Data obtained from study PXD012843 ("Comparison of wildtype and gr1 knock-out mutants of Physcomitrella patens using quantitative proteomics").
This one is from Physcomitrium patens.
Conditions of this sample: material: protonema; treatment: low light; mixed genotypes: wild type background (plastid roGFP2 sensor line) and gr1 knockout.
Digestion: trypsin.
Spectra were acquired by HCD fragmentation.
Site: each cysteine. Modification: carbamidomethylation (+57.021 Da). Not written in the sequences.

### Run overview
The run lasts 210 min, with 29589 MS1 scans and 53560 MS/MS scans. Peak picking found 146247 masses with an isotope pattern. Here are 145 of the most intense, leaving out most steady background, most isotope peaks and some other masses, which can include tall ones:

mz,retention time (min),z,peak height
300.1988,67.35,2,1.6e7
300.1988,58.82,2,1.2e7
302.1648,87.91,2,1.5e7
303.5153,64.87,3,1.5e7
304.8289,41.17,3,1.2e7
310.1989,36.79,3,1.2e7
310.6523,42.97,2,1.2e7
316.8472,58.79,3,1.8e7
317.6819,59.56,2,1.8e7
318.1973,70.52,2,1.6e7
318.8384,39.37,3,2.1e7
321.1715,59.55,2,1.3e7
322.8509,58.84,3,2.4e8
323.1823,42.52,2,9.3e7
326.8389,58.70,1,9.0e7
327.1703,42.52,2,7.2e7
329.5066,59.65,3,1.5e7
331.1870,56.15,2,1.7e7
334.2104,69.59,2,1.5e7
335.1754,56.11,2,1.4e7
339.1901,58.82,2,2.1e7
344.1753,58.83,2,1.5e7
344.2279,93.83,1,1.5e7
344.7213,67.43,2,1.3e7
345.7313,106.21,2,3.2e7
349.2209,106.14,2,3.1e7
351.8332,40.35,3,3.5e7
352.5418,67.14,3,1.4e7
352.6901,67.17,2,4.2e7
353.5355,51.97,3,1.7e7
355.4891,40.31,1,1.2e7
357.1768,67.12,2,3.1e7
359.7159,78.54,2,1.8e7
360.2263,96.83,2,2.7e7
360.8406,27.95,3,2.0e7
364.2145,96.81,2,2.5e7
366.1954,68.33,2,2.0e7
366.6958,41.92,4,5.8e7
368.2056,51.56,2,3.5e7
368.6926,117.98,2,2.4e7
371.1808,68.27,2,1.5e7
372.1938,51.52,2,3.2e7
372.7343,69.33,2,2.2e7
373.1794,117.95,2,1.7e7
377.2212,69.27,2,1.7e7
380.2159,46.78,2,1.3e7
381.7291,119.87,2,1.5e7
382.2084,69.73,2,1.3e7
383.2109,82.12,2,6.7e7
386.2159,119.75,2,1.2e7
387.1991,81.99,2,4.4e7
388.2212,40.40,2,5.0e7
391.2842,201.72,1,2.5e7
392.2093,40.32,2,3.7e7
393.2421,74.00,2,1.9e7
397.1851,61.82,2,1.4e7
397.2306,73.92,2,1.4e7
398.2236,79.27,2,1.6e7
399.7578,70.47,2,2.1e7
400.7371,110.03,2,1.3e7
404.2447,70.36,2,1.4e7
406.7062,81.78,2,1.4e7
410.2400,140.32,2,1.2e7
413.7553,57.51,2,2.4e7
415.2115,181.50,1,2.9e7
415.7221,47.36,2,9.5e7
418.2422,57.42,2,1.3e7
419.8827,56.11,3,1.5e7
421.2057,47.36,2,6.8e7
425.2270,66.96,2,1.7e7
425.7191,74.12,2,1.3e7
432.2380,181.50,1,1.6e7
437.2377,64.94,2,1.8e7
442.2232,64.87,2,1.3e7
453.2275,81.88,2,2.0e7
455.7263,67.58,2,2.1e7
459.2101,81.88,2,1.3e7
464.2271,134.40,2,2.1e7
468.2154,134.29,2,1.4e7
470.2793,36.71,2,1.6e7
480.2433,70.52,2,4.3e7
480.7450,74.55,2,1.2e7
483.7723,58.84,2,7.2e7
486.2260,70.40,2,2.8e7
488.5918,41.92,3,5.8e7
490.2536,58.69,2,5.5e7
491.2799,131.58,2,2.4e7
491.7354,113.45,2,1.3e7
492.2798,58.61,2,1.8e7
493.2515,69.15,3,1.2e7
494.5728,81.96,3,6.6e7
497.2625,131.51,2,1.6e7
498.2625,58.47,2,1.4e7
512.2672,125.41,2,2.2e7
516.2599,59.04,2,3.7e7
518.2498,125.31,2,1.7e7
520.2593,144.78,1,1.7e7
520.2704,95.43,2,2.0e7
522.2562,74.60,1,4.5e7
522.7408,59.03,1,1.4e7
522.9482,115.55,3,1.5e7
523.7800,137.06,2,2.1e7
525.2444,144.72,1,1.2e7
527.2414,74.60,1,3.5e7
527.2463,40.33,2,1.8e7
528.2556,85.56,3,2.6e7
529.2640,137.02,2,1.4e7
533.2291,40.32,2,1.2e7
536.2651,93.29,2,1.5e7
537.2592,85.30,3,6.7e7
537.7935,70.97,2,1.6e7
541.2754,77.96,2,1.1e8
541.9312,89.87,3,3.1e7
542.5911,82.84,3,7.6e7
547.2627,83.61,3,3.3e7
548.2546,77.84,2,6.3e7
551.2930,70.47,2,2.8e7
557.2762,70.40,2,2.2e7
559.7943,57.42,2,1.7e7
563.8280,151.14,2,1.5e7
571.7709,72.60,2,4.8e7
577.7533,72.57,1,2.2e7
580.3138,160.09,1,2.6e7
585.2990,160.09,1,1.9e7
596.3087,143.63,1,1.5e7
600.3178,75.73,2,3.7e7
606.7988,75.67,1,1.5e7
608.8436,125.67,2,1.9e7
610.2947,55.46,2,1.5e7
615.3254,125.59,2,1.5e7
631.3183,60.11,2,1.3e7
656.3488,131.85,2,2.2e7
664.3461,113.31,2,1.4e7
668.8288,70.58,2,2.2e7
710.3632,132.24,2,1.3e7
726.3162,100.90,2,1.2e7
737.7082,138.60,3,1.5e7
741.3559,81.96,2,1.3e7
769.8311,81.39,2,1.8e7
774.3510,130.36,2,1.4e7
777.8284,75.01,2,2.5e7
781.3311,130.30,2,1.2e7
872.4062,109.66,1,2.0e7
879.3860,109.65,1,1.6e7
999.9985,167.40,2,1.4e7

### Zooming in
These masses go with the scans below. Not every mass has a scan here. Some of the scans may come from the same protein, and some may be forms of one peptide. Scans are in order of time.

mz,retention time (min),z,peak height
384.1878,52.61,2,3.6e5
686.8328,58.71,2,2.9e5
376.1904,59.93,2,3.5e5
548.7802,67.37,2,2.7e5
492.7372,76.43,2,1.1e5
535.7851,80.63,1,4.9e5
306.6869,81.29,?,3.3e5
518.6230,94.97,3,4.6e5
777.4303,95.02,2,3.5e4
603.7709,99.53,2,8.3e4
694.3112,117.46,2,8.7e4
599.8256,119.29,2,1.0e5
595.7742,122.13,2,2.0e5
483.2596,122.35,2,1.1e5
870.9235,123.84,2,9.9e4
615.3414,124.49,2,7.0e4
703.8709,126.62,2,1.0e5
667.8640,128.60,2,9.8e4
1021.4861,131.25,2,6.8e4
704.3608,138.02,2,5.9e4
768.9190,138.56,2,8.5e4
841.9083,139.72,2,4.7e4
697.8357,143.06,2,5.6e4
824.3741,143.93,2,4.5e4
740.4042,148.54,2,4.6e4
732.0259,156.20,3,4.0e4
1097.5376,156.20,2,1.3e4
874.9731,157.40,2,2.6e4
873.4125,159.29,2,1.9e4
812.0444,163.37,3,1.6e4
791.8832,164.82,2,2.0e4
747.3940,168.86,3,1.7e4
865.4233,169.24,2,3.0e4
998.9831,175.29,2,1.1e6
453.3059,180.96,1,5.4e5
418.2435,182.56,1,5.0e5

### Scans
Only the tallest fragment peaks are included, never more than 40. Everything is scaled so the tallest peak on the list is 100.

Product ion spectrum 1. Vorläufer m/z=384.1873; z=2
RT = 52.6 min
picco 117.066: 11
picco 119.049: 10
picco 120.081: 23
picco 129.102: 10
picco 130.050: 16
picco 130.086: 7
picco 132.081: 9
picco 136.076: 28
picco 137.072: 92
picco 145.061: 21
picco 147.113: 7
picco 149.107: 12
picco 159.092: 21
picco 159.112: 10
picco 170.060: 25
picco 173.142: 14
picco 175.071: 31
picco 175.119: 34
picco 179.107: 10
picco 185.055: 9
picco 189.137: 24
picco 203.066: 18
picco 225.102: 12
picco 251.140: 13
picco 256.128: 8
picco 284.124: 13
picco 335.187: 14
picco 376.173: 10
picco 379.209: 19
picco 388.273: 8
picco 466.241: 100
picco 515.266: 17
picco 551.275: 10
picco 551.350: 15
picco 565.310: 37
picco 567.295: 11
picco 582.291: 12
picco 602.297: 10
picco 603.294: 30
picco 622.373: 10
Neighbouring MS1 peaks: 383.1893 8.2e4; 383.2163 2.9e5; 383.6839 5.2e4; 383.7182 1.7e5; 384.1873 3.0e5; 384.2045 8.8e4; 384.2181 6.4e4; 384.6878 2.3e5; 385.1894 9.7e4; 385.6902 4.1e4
Annotated peaks:
  120.081 imm. F
  175.071 a2
  175.119 y1
  185.055 b2-H2O
  203.066 b2
  284.124 b3-H2O
  379.209 y3
  466.241 y4
  565.310 y5
Top candidate: DSVSGFR
Certainty: more likely than not, 80%
Runners-up: none of these (less likely, 20%)
Source protein: a variant or close relative of ATP synthase subunit beta (LOC112283663, A0A2K1KEA8), if the peptide is right

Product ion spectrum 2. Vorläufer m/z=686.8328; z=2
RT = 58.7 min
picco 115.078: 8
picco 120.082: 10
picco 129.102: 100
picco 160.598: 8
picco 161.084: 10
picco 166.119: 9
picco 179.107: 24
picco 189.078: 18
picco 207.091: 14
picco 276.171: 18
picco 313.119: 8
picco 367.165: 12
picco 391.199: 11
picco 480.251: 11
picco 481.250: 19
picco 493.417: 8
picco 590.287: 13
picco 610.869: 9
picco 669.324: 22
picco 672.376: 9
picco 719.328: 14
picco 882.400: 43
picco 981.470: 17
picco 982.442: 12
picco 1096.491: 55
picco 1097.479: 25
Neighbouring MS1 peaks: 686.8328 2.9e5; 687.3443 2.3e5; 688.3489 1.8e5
Annotated peaks:
  120.082 imm. F
  276.171 b2
  391.199 b3
  590.287 y5
  719.328 y6
  882.400 y7
  981.470 y8
  1096.491 y9
Top candidate: FKDVYESAQER at M+1
Certainty: almost certain, 99%
Source protein: RanBD1 domain-containing protein (LOC112280360, A0A2K1KUM8)

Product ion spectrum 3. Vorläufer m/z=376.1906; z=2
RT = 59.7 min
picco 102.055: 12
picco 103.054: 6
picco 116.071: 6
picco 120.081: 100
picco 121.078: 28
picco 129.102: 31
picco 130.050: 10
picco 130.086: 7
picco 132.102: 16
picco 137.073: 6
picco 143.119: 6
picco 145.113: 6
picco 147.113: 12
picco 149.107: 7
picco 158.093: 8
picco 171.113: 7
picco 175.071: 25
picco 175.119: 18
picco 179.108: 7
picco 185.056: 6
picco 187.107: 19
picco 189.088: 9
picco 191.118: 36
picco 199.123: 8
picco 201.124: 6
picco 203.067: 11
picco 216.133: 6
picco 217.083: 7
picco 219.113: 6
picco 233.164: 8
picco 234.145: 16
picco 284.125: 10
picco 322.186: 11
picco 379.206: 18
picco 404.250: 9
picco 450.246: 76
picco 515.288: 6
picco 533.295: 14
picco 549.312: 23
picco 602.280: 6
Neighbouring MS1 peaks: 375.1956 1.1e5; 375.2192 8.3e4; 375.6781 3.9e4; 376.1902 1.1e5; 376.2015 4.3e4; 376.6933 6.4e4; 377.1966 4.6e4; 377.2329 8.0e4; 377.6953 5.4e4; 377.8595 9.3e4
Annotated peaks:
  120.081 imm. F
  143.119 int. VA-CO
  158.093 y1-NH3
  171.113 int. VA
  175.071 a2
  175.119 y1
  185.056 b2-H2O
  187.107 int. SV
  203.067 b2
  284.125 b3-H2O
  322.186 y2
  379.206 y3
  450.246 y4
  549.312 y5
Top candidate: DSVAGFR
Certainty: almost certain, 98%
Source protein: ATP synthase subunit beta (LOC112283663, A0A2K1KEA8)

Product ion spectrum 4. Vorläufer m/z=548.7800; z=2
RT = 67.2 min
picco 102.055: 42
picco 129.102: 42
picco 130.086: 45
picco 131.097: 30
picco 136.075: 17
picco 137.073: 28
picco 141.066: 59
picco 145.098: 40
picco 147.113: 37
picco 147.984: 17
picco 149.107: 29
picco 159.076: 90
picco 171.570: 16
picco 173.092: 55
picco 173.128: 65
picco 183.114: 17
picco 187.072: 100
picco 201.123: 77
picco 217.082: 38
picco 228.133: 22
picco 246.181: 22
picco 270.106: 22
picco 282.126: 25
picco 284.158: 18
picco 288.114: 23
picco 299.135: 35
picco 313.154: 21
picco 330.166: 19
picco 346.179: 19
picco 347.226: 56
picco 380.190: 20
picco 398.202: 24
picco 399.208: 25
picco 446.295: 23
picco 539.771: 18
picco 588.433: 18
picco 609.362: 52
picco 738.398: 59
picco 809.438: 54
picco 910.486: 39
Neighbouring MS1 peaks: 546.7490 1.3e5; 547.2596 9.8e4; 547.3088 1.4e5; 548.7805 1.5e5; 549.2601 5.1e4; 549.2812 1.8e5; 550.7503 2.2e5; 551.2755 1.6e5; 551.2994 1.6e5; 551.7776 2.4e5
Annotated peaks:
  102.055 imm. E
  129.102 y1-H2O
  130.086 y1-NH3
  136.075 imm. Y
  145.098 int. TA-CO
  147.113 y1
  159.076 a2
  173.092 int. TA
  173.128 int. VT-CO
  183.114 int. VT-H2O
  187.072 b2
  201.123 int. VT
  246.181 y2
  270.106 b3-H2O
  288.114 b3
  347.226 y3
  446.295 y4
  539.771 parent-H2O++
  609.362 y5
  738.398 y6
  809.438 y7
  910.486 y8
Top candidate: GETAEYVTVK
Certainty: almost certain, 99%
Source protein: Purple acid phosphatase (LOC112285922, A0A2K1K5V2)

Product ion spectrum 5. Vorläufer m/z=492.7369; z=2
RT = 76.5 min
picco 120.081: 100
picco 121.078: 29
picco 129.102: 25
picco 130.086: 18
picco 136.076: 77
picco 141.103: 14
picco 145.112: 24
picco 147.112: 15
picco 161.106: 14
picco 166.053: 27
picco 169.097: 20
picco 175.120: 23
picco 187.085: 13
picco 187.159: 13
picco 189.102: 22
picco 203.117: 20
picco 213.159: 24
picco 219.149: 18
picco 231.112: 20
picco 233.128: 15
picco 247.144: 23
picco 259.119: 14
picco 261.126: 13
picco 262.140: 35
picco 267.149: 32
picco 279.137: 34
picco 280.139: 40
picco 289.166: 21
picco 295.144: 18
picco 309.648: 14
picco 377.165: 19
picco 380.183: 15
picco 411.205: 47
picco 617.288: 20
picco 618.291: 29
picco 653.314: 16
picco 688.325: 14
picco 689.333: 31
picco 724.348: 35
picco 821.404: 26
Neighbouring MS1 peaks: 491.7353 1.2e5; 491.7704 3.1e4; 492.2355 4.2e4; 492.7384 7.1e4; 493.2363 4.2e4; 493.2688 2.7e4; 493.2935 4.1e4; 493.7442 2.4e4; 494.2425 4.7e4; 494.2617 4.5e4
Annotated peaks:
  129.102 y1-H2O
  130.086 y1-NH3
  136.076 imm. Y
  147.112 y1
  233.128 a2
  261.126 b2
  262.140 y2
  377.165 y3
  411.205 y7++
  653.314 y5
  724.348 y6
  821.404 y7
Top candidate: YPAYLDDK
Certainty: about even, 50%
Runners-up: YPAYIDDK (about even, 50%)
Source protein: a variant or close relative of Glucose-6-phosphate 1-dehydrogenase (LOC112291715, A0A7I4AMX3)

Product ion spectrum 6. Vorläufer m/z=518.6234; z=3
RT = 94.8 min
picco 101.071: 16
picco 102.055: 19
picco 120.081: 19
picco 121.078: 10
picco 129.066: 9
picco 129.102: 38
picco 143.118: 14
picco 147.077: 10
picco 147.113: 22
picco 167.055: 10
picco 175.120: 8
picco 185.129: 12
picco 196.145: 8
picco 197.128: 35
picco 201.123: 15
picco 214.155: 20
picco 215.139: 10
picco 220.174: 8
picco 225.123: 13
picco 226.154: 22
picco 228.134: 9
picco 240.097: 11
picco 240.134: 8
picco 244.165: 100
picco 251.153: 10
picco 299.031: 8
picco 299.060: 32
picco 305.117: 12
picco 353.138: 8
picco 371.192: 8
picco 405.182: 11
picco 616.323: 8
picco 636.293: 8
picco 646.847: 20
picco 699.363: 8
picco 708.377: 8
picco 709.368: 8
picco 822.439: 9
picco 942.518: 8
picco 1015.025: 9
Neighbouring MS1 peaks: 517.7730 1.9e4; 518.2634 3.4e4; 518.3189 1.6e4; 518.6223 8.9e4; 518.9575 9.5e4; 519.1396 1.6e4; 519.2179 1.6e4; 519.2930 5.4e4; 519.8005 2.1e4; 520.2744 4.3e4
Annotated peaks:
  101.071 a1
  102.055 imm. E
  129.102 y1-H2O
  147.113 y1
  214.155 a2
  225.123 b2-NH3
  226.154 y2-H2O
  244.165 y2
  371.192 b3
  616.323 y5
  646.847 b11-H2O++
  822.439 b7-NH3
  942.518 y8
Top candidate: QLEQLNIVEKDPK
Certainty: highly likely, 90%
Source protein: a variant or close relative of 40S ribosomal protein S19 (LOC112294075, A9SNK0)

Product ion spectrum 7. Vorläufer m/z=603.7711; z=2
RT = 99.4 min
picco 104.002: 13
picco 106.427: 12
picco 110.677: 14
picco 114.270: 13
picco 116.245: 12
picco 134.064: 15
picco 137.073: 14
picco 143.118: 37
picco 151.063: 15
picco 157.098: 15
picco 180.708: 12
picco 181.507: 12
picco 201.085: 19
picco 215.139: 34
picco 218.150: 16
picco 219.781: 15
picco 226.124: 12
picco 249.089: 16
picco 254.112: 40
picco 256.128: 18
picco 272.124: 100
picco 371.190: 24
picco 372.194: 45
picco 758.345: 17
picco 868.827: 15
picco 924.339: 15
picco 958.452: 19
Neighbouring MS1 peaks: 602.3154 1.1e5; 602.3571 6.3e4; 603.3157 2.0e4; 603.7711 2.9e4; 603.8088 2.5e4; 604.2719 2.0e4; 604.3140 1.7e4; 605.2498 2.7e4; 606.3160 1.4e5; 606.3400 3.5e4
Annotated peaks:
  218.150 y2
  249.089 b2
  758.345 y6
  958.452 y8
Top candidate: TM[Oxidation]TVDDYFAK
Certainty: highly likely, 90%
Source protein: Uncharacterized protein (LOC112273421, A9T1X0)

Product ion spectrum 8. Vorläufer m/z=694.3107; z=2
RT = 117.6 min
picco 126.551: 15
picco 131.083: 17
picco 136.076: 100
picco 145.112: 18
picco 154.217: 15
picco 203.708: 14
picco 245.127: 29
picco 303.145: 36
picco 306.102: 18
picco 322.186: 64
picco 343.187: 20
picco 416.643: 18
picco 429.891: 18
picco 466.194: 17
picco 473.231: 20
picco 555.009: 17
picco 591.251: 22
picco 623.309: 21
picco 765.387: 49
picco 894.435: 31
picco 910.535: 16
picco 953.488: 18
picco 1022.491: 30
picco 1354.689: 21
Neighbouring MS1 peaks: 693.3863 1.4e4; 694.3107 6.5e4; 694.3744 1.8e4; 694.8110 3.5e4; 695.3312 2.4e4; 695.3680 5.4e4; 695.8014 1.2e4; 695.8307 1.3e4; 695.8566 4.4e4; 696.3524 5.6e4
Annotated peaks:
  136.076 imm. Y
  322.186 y2
  623.309 y5
  765.387 y7
  894.435 y8
  1022.491 y10
Top candidate: DSYGAEAASVDFR
Certainty: highly likely, 90%
Source protein: Serpin domain-containing protein (LOC112295717, A9U199)

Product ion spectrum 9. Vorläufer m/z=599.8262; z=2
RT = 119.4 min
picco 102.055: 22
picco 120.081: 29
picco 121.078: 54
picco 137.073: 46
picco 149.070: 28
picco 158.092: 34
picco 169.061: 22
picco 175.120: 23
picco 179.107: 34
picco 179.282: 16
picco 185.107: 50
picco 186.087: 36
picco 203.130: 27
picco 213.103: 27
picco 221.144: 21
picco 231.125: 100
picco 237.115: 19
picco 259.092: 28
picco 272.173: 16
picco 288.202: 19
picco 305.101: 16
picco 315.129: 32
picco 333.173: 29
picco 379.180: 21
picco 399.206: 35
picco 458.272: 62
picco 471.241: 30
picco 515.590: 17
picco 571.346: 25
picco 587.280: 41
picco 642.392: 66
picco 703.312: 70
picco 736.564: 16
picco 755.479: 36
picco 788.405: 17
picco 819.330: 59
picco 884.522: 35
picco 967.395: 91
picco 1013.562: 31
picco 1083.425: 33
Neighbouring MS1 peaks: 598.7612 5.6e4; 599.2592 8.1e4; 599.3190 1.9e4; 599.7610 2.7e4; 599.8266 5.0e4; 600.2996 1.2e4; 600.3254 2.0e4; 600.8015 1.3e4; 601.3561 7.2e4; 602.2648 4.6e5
Annotated peaks:
  102.055 imm. E
  158.092 a2
  169.061 b2-NH3
  175.120 y1
  186.087 b2
  315.129 b3
  458.272 y4
  642.392 y6
  755.479 y7
  884.522 y8
  1013.562 y9
Top candidate: NAEELAIPSVR
Certainty: almost certain, 99%
Source protein: Uncharacterized protein (LOC112292495, A9SQI4)

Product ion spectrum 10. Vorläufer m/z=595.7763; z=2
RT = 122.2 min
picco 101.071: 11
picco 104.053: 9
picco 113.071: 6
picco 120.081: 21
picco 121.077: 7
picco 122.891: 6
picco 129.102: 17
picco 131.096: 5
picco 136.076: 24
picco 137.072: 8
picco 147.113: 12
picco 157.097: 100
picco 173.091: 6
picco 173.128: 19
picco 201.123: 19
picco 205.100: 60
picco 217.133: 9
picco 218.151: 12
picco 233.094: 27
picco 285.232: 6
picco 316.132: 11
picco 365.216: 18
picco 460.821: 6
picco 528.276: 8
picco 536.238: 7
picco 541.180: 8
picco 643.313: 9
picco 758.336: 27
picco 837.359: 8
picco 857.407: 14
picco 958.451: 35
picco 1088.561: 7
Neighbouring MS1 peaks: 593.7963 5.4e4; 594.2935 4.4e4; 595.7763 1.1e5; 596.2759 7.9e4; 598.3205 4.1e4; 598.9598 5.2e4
Against scan 7, this peptide measures about 15.99 Da lighter. The peaks in common include that scan's y2, y6 and y8. Moved by the same mass: scan 7's b2 to 233.094.
Annotated peaks:
  104.053 imm. M
  120.081 imm. F
  129.102 y1-H2O
  136.076 imm. Y
  147.113 y1
  201.123 y2-NH3
  205.100 a2
  218.151 y2
  233.094 b2
  316.132 b3-H2O
  365.216 y3
  528.276 y4
  536.238 y9-H2O++
  643.313 y5
  758.336 y6
  857.407 y7
  958.451 y8
Top candidate: TMTVDDYFAK
Certainty: almost certain, 99%
Source protein: Uncharacterized protein (LOC112273421, A9T1X0)

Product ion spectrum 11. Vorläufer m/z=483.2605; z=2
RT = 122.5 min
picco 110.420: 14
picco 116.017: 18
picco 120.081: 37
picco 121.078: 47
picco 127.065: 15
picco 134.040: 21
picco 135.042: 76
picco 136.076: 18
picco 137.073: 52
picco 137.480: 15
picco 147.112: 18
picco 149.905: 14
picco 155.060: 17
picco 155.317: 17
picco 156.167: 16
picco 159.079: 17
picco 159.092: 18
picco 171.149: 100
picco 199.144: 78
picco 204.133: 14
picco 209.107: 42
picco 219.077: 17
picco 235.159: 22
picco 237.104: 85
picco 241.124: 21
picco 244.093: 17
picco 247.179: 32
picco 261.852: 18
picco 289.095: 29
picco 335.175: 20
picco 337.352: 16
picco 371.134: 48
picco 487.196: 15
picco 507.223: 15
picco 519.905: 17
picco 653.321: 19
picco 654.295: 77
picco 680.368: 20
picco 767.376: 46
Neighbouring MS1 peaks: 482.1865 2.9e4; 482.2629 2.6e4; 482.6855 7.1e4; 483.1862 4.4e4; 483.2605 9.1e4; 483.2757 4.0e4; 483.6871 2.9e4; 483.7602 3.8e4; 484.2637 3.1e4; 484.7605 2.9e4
Annotated peaks:
  120.081 imm. F
  147.112 y1
  171.149 a2
  199.144 b2
  204.133 y2
  335.175 y3
  507.223 y5
  654.295 y6
  767.376 y7
Top candidate: VVIFGDMGK
Certainty: almost certain, 99%
Source protein: Purple acid phosphatase (LOC112285922, A0A2K1K5V2)

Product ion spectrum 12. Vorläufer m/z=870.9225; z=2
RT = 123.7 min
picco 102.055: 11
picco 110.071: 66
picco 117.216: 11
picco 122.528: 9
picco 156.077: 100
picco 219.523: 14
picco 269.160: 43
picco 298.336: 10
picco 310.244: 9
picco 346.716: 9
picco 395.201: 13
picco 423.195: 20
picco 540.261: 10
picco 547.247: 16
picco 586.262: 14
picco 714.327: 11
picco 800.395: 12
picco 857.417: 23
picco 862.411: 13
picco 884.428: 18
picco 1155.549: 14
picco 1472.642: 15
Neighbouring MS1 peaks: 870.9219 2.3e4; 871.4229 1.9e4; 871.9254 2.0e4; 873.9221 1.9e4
Annotated peaks: no ion series assigned
Top candidate: not identified

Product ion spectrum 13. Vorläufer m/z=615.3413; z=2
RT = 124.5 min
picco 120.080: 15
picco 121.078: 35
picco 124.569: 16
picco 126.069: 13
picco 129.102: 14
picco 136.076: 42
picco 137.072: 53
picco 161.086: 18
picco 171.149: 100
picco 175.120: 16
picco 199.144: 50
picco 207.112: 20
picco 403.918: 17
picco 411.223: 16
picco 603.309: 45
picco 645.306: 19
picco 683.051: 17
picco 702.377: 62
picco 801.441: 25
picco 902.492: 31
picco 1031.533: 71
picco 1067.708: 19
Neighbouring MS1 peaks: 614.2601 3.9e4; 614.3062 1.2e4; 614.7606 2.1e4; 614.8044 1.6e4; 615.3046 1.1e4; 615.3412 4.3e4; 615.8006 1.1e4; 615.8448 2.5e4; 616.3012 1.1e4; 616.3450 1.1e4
Annotated peaks:
  171.149 a2
  175.120 y1
  199.144 b2
  411.223 b4-H2O
  603.309 y5
  702.377 y6
  801.441 y7
  902.492 y8
  1031.533 y9
Top candidate: VVETVVEELGR
Certainty: almost certain, 99%
Source protein: 2,4-dienoyl-CoA reductase [(3E)-enoyl-CoA-producing] (LOC112272949, A9S0U3)

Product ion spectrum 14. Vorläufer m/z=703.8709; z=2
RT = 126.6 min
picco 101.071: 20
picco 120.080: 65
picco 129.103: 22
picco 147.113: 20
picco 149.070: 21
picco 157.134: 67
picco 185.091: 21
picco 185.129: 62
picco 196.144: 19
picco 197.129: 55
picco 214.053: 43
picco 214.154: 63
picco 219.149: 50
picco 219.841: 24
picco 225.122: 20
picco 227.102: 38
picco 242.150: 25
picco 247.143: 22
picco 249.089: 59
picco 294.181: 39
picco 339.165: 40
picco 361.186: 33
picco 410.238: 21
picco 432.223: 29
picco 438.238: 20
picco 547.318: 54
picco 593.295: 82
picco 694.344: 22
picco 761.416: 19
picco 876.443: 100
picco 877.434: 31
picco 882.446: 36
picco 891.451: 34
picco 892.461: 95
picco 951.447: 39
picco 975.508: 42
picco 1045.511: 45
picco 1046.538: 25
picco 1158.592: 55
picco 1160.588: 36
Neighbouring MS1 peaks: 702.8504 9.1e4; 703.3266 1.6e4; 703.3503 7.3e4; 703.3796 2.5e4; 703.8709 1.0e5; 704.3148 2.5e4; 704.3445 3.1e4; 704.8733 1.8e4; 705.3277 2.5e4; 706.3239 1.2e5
Annotated peaks:
  120.080 imm. F
  219.149 a2
  247.143 b2
  361.186 b3
  432.223 b4
  547.318 y5
  761.416 y7
  876.443 y8
  975.508 y9
  1046.538 y10
  1160.588 y11
Top candidate: VFNAVDVDGTITR
Certainty: almost certain, 99%
Source protein: Enoyl reductase (ER) domain-containing protein (LOC112275486, A9SJC9)

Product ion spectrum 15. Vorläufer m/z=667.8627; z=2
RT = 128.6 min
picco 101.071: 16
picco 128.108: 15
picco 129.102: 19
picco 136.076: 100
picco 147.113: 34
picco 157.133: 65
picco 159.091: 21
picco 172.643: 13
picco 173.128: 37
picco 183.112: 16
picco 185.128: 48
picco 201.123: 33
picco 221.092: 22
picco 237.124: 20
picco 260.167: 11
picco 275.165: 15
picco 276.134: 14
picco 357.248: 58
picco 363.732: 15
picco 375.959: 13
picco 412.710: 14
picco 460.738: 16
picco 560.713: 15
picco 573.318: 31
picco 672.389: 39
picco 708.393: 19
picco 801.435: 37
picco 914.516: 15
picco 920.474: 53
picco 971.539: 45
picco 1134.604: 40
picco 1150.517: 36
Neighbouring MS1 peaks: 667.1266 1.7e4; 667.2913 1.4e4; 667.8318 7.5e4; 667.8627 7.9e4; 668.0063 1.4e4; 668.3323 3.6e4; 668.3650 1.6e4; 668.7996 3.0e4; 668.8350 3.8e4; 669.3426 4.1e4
Annotated peaks:
  129.102 y1-H2O
  136.076 imm. Y
  147.113 y1
  173.128 a2
  183.112 b2-H2O
  201.123 b2
  221.092 int. YG
  357.248 y3
  573.318 y5
  672.389 y6
  801.435 y7
  914.516 y8
  971.539 y9
  1134.604 y10
Top candidate: VTYGLEVSEPLK
Certainty: almost certain, 99%
Source protein: Serpin domain-containing protein (LOC112295717, A9U199)

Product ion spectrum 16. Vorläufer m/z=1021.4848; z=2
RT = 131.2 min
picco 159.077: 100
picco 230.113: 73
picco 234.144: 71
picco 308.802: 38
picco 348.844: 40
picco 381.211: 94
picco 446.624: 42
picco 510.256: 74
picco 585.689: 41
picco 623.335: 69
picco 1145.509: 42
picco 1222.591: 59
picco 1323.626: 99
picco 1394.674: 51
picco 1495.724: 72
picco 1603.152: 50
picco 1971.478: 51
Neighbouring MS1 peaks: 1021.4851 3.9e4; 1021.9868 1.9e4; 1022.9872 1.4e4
Annotated peaks:
  159.077 b2
  230.113 b3
  234.144 y2
  381.211 y3
  510.256 y4
  623.335 y5
  1222.591 y10
  1323.626 y11
  1394.674 y12
  1495.724 y13
Top candidate: SAASTETATNEENILEFSK
Certainty: almost certain, 99%
Source protein: Lactoylglutathione lyase (LOC112282214, A0A2K1KI99)

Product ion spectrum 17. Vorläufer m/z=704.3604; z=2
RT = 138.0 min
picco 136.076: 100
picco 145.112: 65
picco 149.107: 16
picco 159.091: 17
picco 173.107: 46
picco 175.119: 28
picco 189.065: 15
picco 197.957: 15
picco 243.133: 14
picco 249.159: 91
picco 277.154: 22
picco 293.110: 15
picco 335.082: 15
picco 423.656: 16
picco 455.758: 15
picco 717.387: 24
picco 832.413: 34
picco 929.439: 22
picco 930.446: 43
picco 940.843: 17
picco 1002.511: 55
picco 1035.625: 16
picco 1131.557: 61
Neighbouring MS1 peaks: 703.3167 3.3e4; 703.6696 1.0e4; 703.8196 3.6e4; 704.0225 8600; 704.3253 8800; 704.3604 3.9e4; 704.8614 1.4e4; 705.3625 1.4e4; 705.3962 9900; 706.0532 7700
Annotated peaks:
  136.076 imm. Y
  175.119 y1
  249.159 a2
  277.154 b2
  293.110 int. YE
  717.387 y6
  832.413 y7
  1002.511 y9
  1131.557 y10
Top candidate: IYEGLDSNLLDR
Certainty: highly likely, 90%
Source protein: Uncharacterized protein (LOC112292495, A9SQI4)

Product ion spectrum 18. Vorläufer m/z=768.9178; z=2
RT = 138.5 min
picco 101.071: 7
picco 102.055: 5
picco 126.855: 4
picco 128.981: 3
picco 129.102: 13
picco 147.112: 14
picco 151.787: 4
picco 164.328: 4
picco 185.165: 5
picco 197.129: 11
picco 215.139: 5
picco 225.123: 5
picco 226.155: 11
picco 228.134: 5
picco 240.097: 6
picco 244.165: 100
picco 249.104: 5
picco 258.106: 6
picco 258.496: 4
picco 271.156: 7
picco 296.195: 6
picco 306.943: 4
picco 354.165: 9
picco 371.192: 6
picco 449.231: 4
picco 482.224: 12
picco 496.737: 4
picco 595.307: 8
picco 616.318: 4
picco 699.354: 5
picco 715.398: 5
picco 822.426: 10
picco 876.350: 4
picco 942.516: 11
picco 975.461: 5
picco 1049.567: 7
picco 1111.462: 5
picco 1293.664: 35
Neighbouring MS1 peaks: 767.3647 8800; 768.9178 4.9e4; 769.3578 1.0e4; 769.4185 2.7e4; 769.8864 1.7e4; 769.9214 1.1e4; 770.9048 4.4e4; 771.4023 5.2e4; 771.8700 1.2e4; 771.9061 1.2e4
Relative to scan 6, this peptide measures about 17.03 Da lighter. The peaks in common include that scan's y1, y2 and y8. Shifted by that mass: scan 6's b3 to 354.165.
Annotated peaks:
  101.071 imm. Q
  102.055 imm. E
  129.102 y1-H2O
  147.112 y1
  197.129 a2
  225.123 b2
  226.155 y2-H2O
  228.134 int. LN
  240.097 int. EQ-H2O
  244.165 y2
  258.106 int. EQ
  354.165 b3
  371.192 int. LEQ
  482.224 b4
  595.307 b5
  715.398 y6
  822.426 b7
  942.516 y8
  1293.664 b11
Top candidate: [Gln->pyro-Glu]-QLEQLNIVEKDPK
Certainty: almost certain, 99%
Source protein: a variant or close relative of 40S ribosomal protein S19 (LOC112294075, A9SNK0)

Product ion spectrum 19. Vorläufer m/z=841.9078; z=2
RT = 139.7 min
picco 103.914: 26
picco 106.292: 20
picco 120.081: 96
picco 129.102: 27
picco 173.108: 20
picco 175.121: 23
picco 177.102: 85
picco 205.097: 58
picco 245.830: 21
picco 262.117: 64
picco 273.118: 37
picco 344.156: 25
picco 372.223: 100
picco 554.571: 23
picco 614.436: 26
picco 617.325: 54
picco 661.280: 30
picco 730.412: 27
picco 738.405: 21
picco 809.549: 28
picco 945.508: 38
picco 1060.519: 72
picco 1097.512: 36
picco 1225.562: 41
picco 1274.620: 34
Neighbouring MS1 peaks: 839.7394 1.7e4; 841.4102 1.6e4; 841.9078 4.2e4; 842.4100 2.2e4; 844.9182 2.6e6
Annotated peaks:
  120.081 imm. F
  129.102 y1-H2O
  177.102 a2
  205.097 b2
  262.117 b3
  372.223 y3
  617.325 y6
  730.412 y7
  945.508 y9
  1060.519 y10
  1274.620 y12
Top candidate: GFGFDVDNTIGSTPQK
Certainty: almost certain, 99%
Source protein: Protein-ribulosamine 3-kinase, chloroplastic (LOC112292648, A9SIW1)

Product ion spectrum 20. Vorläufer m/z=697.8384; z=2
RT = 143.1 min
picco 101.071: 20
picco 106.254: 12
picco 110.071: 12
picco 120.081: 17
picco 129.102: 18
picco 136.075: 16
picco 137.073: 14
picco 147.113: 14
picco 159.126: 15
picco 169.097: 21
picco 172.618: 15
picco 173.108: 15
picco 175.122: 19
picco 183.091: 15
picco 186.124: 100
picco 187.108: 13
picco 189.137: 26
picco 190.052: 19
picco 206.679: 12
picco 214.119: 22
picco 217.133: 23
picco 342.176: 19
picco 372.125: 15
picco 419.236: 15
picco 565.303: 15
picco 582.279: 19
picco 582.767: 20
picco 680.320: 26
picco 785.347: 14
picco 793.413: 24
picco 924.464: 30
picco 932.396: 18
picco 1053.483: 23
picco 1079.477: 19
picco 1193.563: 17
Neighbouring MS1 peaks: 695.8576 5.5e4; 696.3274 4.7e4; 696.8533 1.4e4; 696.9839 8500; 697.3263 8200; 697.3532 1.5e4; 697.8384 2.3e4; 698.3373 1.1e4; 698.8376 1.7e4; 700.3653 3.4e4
Annotated peaks:
  101.071 imm. Q
  120.081 imm. F
  129.102 y1-H2O
  147.113 y1
  186.124 a2
  214.119 b2
  342.176 b3
  565.303 y5
  582.279 y10-H2O++
  582.767 y10-NH3++
  680.320 y6
  793.413 y7
  924.464 y8
  1053.483 y9
Top candidate: NVQEMLDFAAEK
Certainty: almost certain, 99%
Source protein: Enoyl reductase (ER) domain-containing protein (LOC112275486, A9SJC9)

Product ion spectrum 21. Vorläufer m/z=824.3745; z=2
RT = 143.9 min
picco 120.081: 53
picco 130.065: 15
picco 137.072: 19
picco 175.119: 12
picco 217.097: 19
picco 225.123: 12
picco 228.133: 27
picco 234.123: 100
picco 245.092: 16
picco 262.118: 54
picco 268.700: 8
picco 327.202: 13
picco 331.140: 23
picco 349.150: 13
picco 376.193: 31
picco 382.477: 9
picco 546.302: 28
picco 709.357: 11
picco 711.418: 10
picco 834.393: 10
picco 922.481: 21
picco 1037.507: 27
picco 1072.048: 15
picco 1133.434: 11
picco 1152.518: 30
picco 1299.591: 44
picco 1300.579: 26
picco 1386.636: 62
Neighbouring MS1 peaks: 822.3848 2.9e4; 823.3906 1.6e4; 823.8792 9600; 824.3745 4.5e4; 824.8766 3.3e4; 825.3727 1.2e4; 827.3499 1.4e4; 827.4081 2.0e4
Annotated peaks:
  120.081 imm. F
  175.119 y1
  234.123 a2
  245.092 b2-NH3
  262.118 b2
  331.140 b3-H2O
  349.150 b3
  376.193 y3
  546.302 y5
  709.357 y6
  922.481 y8
  1037.507 y9
  1152.518 y10
  1299.591 y11
  1386.636 y12
Top candidate: NFSFDDVNYGISNR
Certainty: almost certain, 99%
Source protein: NAD-dependent epimerase/dehydratase domain-containing protein (LOC112291441, A9SHF0)

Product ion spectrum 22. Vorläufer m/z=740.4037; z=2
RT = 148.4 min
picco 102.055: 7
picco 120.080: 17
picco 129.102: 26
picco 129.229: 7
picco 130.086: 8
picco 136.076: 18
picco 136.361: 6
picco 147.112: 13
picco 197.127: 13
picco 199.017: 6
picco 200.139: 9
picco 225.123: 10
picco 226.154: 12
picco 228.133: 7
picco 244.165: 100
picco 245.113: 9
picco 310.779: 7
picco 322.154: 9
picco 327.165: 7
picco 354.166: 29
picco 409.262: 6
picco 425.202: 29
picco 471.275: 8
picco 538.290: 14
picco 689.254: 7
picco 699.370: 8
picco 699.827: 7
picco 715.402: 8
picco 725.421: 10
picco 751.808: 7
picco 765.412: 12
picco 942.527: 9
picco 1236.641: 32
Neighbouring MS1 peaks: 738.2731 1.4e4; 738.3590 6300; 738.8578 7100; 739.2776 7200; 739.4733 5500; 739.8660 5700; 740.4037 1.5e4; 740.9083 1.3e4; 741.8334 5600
Annotated peaks:
  102.055 imm. E
  129.102 y1-H2O
  130.086 y1-NH3
  147.112 y1
  197.127 a2
  200.139 int. LN-CO
  225.123 b2
  226.154 y2-H2O
  228.133 int. LN
  244.165 y2
  354.166 b3
  425.202 b4
  538.290 b5
  715.402 y6
  765.412 b7
  942.527 y8
  1236.641 b11
Top candidate: [Gln->pyro-Glu]-QLEALNIVEKDPK
Certainty: almost certain, 99%
Source protein: 40S ribosomal protein S19 (LOC112294075, A9SNK0)

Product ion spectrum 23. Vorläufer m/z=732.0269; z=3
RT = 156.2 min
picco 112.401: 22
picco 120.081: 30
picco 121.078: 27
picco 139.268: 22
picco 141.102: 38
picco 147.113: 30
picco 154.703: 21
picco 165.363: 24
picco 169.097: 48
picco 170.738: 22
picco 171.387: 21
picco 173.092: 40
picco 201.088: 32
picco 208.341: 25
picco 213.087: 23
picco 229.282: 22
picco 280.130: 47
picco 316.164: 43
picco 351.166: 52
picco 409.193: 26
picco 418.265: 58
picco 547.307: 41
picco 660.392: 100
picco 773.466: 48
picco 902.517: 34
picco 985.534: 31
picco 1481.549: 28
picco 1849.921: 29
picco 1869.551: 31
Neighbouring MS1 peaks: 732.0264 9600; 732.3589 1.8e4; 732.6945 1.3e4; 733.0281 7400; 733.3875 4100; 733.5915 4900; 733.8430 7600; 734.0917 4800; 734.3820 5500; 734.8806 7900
Annotated peaks:
  120.081 imm. F
  141.102 int. AP-CO
  147.113 y1
  169.097 int. AP
  173.092 a2
  201.088 b2
  280.130 b3-H2O
  316.164 int. PAF
  351.166 b4-H2O
  418.265 y4
  547.307 y5
  660.392 y6
  773.466 y7
  902.517 y8
Top candidate: EAPAFVDQGTEM[Oxidation]EILETGIK
Certainty: highly likely, 90%
Source protein: ATP synthase subunit beta (LOC112283663, A0A2K1KEA8)

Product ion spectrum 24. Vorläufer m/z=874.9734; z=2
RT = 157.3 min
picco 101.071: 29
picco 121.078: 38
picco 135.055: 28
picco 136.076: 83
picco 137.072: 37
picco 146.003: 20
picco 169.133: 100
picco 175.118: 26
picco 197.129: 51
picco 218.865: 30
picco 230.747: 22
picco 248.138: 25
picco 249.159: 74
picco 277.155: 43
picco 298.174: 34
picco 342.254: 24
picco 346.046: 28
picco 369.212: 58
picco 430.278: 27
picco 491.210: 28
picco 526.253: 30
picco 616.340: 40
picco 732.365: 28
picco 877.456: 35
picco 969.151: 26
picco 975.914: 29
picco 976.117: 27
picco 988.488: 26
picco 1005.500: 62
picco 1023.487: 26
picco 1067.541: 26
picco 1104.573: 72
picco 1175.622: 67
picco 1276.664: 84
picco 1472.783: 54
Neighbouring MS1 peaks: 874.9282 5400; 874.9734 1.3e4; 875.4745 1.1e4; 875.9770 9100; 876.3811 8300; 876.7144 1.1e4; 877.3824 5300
Annotated peaks:
  101.071 imm. Q
  136.076 imm. Y
  169.133 int. PV-CO
  175.118 y1
  197.129 int. PV
  249.159 a2
  277.155 b2
  298.174 int. PVT
  369.212 int. PVTA
  430.278 y4
  616.340 y6
  877.456 y8
  988.488 y9-NH3
  1005.500 y9
  1104.573 y10
  1175.622 y11
  1276.664 y12
  1472.783 y14
Top candidate: YLPVTAVQNFDAAALR
Certainty: almost certain, 99%
Source protein: Plastid lipid-associated protein/fibrillin conserved domain-containing protein (LOC112285615, A0A2K1K8B0)

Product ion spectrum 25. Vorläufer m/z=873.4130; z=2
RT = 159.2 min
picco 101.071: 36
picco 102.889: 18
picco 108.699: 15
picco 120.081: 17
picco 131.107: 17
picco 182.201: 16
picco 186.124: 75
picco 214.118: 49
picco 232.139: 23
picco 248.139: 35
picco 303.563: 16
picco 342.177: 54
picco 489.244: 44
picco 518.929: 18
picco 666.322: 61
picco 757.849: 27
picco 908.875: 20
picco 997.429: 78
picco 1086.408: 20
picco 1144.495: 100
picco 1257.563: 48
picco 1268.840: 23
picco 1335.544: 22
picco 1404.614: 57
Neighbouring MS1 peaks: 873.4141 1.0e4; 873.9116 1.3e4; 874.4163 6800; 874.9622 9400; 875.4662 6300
Annotated peaks:
  101.071 imm. Q
  120.081 imm. F
  186.124 a2
  214.118 b2
  232.139 y2
  342.177 b3
  489.244 b4
  666.322 y6
  757.849 y13-H2O++
  997.429 y9
  1144.495 y10
  1257.563 y11
Top candidate: NVQFIFSEDFGTEGR
Certainty: almost certain, 99%
Source protein: Glucose-6-phosphate 1-dehydrogenase (LOC112291715, A0A7I4AMX3)

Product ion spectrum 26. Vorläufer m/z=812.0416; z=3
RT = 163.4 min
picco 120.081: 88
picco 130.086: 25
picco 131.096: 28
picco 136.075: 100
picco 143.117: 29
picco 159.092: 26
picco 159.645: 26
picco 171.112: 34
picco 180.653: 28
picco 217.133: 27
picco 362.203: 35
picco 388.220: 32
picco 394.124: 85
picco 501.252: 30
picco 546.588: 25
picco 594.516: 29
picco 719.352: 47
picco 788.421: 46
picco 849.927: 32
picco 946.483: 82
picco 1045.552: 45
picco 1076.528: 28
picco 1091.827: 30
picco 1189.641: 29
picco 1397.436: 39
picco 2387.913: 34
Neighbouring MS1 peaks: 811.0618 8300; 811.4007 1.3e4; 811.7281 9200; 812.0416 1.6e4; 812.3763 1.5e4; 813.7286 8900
Annotated peaks:
  120.081 imm. F
  130.086 y1-NH3
  136.075 imm. Y
  143.117 int. GI-CO
  171.112 int. GI
  362.203 y3
  394.124 b3
  719.352 y6
  946.483 y9
  1045.552 y10
Top candidate: YDDLPEQAFYM[Oxidation]VGGIEEVSQK
Certainty: highly likely, 90%
Source protein: ATP synthase subunit beta (LOC112283663, A0A2K1KEA8)

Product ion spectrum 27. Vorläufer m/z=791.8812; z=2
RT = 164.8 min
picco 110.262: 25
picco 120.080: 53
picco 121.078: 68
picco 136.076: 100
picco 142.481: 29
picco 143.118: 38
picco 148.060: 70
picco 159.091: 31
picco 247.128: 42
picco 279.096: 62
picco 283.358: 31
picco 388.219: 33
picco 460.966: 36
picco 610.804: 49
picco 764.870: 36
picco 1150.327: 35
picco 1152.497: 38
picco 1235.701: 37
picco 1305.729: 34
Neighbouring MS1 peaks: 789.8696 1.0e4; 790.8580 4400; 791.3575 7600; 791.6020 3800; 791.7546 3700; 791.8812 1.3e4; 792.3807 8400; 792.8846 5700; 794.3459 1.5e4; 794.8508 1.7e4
Annotated peaks:
  120.080 imm. F
  136.076 imm. Y
  148.060 y1
  247.128 y2
  279.096 b2
  1152.497 b11
Top candidate: YDIGTGFGHFGIAVE
Certainty: highly likely, 85%
Runners-up: none of these (less likely, 15%)
Source protein: Lactoylglutathione lyase (LOC112282214, A0A2K1KI99)

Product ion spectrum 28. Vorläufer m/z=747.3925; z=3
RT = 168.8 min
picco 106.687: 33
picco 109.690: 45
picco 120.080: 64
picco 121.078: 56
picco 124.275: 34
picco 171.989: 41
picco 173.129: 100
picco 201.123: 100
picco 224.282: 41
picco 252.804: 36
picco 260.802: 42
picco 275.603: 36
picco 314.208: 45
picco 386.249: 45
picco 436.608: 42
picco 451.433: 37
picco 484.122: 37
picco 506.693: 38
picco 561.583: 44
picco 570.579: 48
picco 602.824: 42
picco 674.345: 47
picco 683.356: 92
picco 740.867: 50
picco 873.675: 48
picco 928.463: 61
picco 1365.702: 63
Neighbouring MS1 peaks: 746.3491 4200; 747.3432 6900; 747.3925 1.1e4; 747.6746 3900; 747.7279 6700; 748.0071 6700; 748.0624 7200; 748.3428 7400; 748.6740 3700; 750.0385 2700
Annotated peaks:
  120.080 imm. F
  173.129 a2
  201.123 b2
  314.208 b3
  674.345 y11-H2O++
  683.356 y11++
  740.867 y12++
  928.463 y15++
  1365.702 y11
Top candidate: SIIAFVEDPDGYKFELIQR
Certainty: highly likely, 90%
Source protein: Lactoylglutathione lyase (LOC112282214, A0A2K1KI99)

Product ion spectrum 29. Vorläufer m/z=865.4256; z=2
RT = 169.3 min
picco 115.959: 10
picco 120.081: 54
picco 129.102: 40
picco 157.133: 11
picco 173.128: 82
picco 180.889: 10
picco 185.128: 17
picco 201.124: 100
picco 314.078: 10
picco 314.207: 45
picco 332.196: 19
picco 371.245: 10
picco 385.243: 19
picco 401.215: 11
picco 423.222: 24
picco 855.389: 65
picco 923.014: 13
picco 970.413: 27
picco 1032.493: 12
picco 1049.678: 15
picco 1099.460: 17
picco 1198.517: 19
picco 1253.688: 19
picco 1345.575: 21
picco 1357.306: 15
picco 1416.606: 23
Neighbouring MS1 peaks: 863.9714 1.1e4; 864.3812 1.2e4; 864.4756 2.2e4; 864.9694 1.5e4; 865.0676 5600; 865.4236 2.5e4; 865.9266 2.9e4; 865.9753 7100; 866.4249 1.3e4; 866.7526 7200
Compared with scan 28, this peptide measures about 510.32 Da lighter. Recurring here: scan 28's b2 and b3. Shifted by that mass: scan 28's y11 to 855.389 (y7 here).
Annotated peaks:
  120.081 imm. F
  157.133 int. IA-CO
  173.128 a2
  185.128 int. IA
  201.124 b2
  314.207 b3
  332.196 int. IAF
  385.243 b4
  423.222 y3
  855.389 y7
  970.413 y8
  1099.460 y9
  1198.517 y10
  1345.575 y11
  1416.606 y12
Top candidate: SIIAFVEDPDGYKFE
Certainty: almost certain, 99%
Source protein: Lactoylglutathione lyase (LOC112282214, A0A2K1KI99)

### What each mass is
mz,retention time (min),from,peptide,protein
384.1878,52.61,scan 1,DSVSGFR (uncertain),"a variant or close relative of ATP synthase subunit beta (A0A2K1KEA8), if the peptide is right"
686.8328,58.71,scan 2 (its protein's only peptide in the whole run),FKDVYESAQER at M+1,RanBD1 domain-containing protein (A0A2K1KUM8) (rests on one peptide)
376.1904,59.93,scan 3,DSVAGFR,ATP synthase subunit beta (A0A2K1KEA8)
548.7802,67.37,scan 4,GETAEYVTVK,Purple acid phosphatase (A0A2K1K5V2)
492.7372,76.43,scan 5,YPAYLDDK (I or L uncertain),a variant or close relative of Glucose-6-phosphate 1-dehydrogenase (A0A7I4AMX3)
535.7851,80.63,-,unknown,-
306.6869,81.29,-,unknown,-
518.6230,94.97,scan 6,QLEQLNIVEKDPK,a variant or close relative of 40S ribosomal protein S19 (A9SNK0)
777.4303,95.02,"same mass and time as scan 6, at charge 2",QLEQLNIVEKDPK,a variant or close relative of 40S ribosomal protein S19 (A9SNK0)
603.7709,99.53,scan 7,TM[Oxidation]TVDDYFAK,Uncharacterized protein (A9T1X0)
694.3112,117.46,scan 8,DSYGAEAASVDFR,Serpin domain-containing protein (A9U199)
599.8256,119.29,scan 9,NAEELAIPSVR,Uncharacterized protein (A9SQI4)
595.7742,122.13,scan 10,TMTVDDYFAK,Uncharacterized protein (A9T1X0)
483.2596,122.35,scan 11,VVIFGDMGK,Purple acid phosphatase (A0A2K1K5V2)
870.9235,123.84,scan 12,unknown,-
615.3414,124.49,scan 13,VVETVVEELGR,"2,4-dienoyl-CoA reductase [(3E)-enoyl-CoA-producing] (A9S0U3)"
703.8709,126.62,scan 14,VFNAVDVDGTITR,Enoyl reductase (ER) domain-containing protein (A9SJC9)
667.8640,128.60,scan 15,VTYGLEVSEPLK,Serpin domain-containing protein (A9U199)
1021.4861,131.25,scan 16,SAASTETATNEENILEFSK,Lactoylglutathione lyase (A0A2K1KI99)
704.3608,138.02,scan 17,IYEGLDSNLLDR,Uncharacterized protein (A9SQI4)
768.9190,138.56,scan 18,[Gln->pyro-Glu]-QLEQLNIVEKDPK,a variant or close relative of 40S ribosomal protein S19 (A9SNK0)
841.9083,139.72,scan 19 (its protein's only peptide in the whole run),GFGFDVDNTIGSTPQK,"Protein-ribulosamine 3-kinase, chloroplastic (A9SIW1) (rests on one peptide)"
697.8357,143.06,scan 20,NVQEMLDFAAEK,Enoyl reductase (ER) domain-containing protein (A9SJC9)
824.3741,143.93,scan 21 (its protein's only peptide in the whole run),NFSFDDVNYGISNR,NAD-dependent epimerase/dehydratase domain-containing protein (A9SHF0) (rests on one peptide)
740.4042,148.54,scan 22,[Gln->pyro-Glu]-QLEALNIVEKDPK,40S ribosomal protein S19 (A9SNK0)
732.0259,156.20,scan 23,EAPAFVDQGTEM[Oxidation]EILETGIK,ATP synthase subunit beta (A0A2K1KEA8)
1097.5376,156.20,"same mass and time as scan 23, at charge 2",EAPAFVDQGTEM[Oxidation]EILETGIK,ATP synthase subunit beta (A0A2K1KEA8)
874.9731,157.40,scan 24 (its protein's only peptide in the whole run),YLPVTAVQNFDAAALR,Plastid lipid-associated protein/fibrillin conserved domain-containing protein (A0A2K1K8B0) (rests on one peptide)
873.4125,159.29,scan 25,NVQFIFSEDFGTEGR,Glucose-6-phosphate 1-dehydrogenase (A0A7I4AMX3)
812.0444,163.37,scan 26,YDDLPEQAFYM[Oxidation]VGGIEEVSQK,ATP synthase subunit beta (A0A2K1KEA8)
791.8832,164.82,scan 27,YDIGTGFGHFGIAVE,Lactoylglutathione lyase (A0A2K1KI99)
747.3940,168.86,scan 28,SIIAFVEDPDGYKFELIQR,Lactoylglutathione lyase (A0A2K1KI99)
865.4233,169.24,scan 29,SIIAFVEDPDGYKFE,Lactoylglutathione lyase (A0A2K1KI99)
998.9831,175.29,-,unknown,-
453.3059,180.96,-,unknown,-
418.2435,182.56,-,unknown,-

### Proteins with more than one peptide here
- Scans 3, 23 and 26: 3 peptides of ATP synthase subunit beta (LOC112283663, A0A2K1KEA8). These scans cover residues 192-211, 511-517 and 524-544 of its 553 residues. Scan 1 may belong here too.
- Scans 4 and 11: 2 peptides of Purple acid phosphatase (LOC112285922, A0A2K1K5V2). These scans cover residues 66-75 and 300-308 of its 625 residues.
- Scans 5 and 25: 2 peptides of Glucose-6-phosphate 1-dehydrogenase (LOC112291715, A0A7I4AMX3) or of its close relatives.
- Scans 6, 18 and 22: 2 peptides of 40S ribosomal protein S19 (LOC112294075, A9SNK0) or of its close relatives.
- Scans 8 and 15: 2 peptides of Serpin domain-containing protein (LOC112295717, A9U199). These scans cover residues 113-125 and 280-291 of its 389 residues.
- Scans 9 and 17: 2 peptides of Uncharacterized protein (LOC112292495, A9SQI4). These scans cover residues 137-147 and 259-270 of its 360 residues.
- Scans 14 and 20: 2 peptides of Enoyl reductase (ER) domain-containing protein (LOC112275486, A9SJC9). These scans cover residues 120-132 and 304-315 of its 356 residues.
- Scans 16, 27, 28 and 29: 4 peptides of Lactoylglutathione lyase (LOC112282214, A0A2K1KI99). These scans cover residues 69-87, 156-170 and 198-216 of its 355 residues.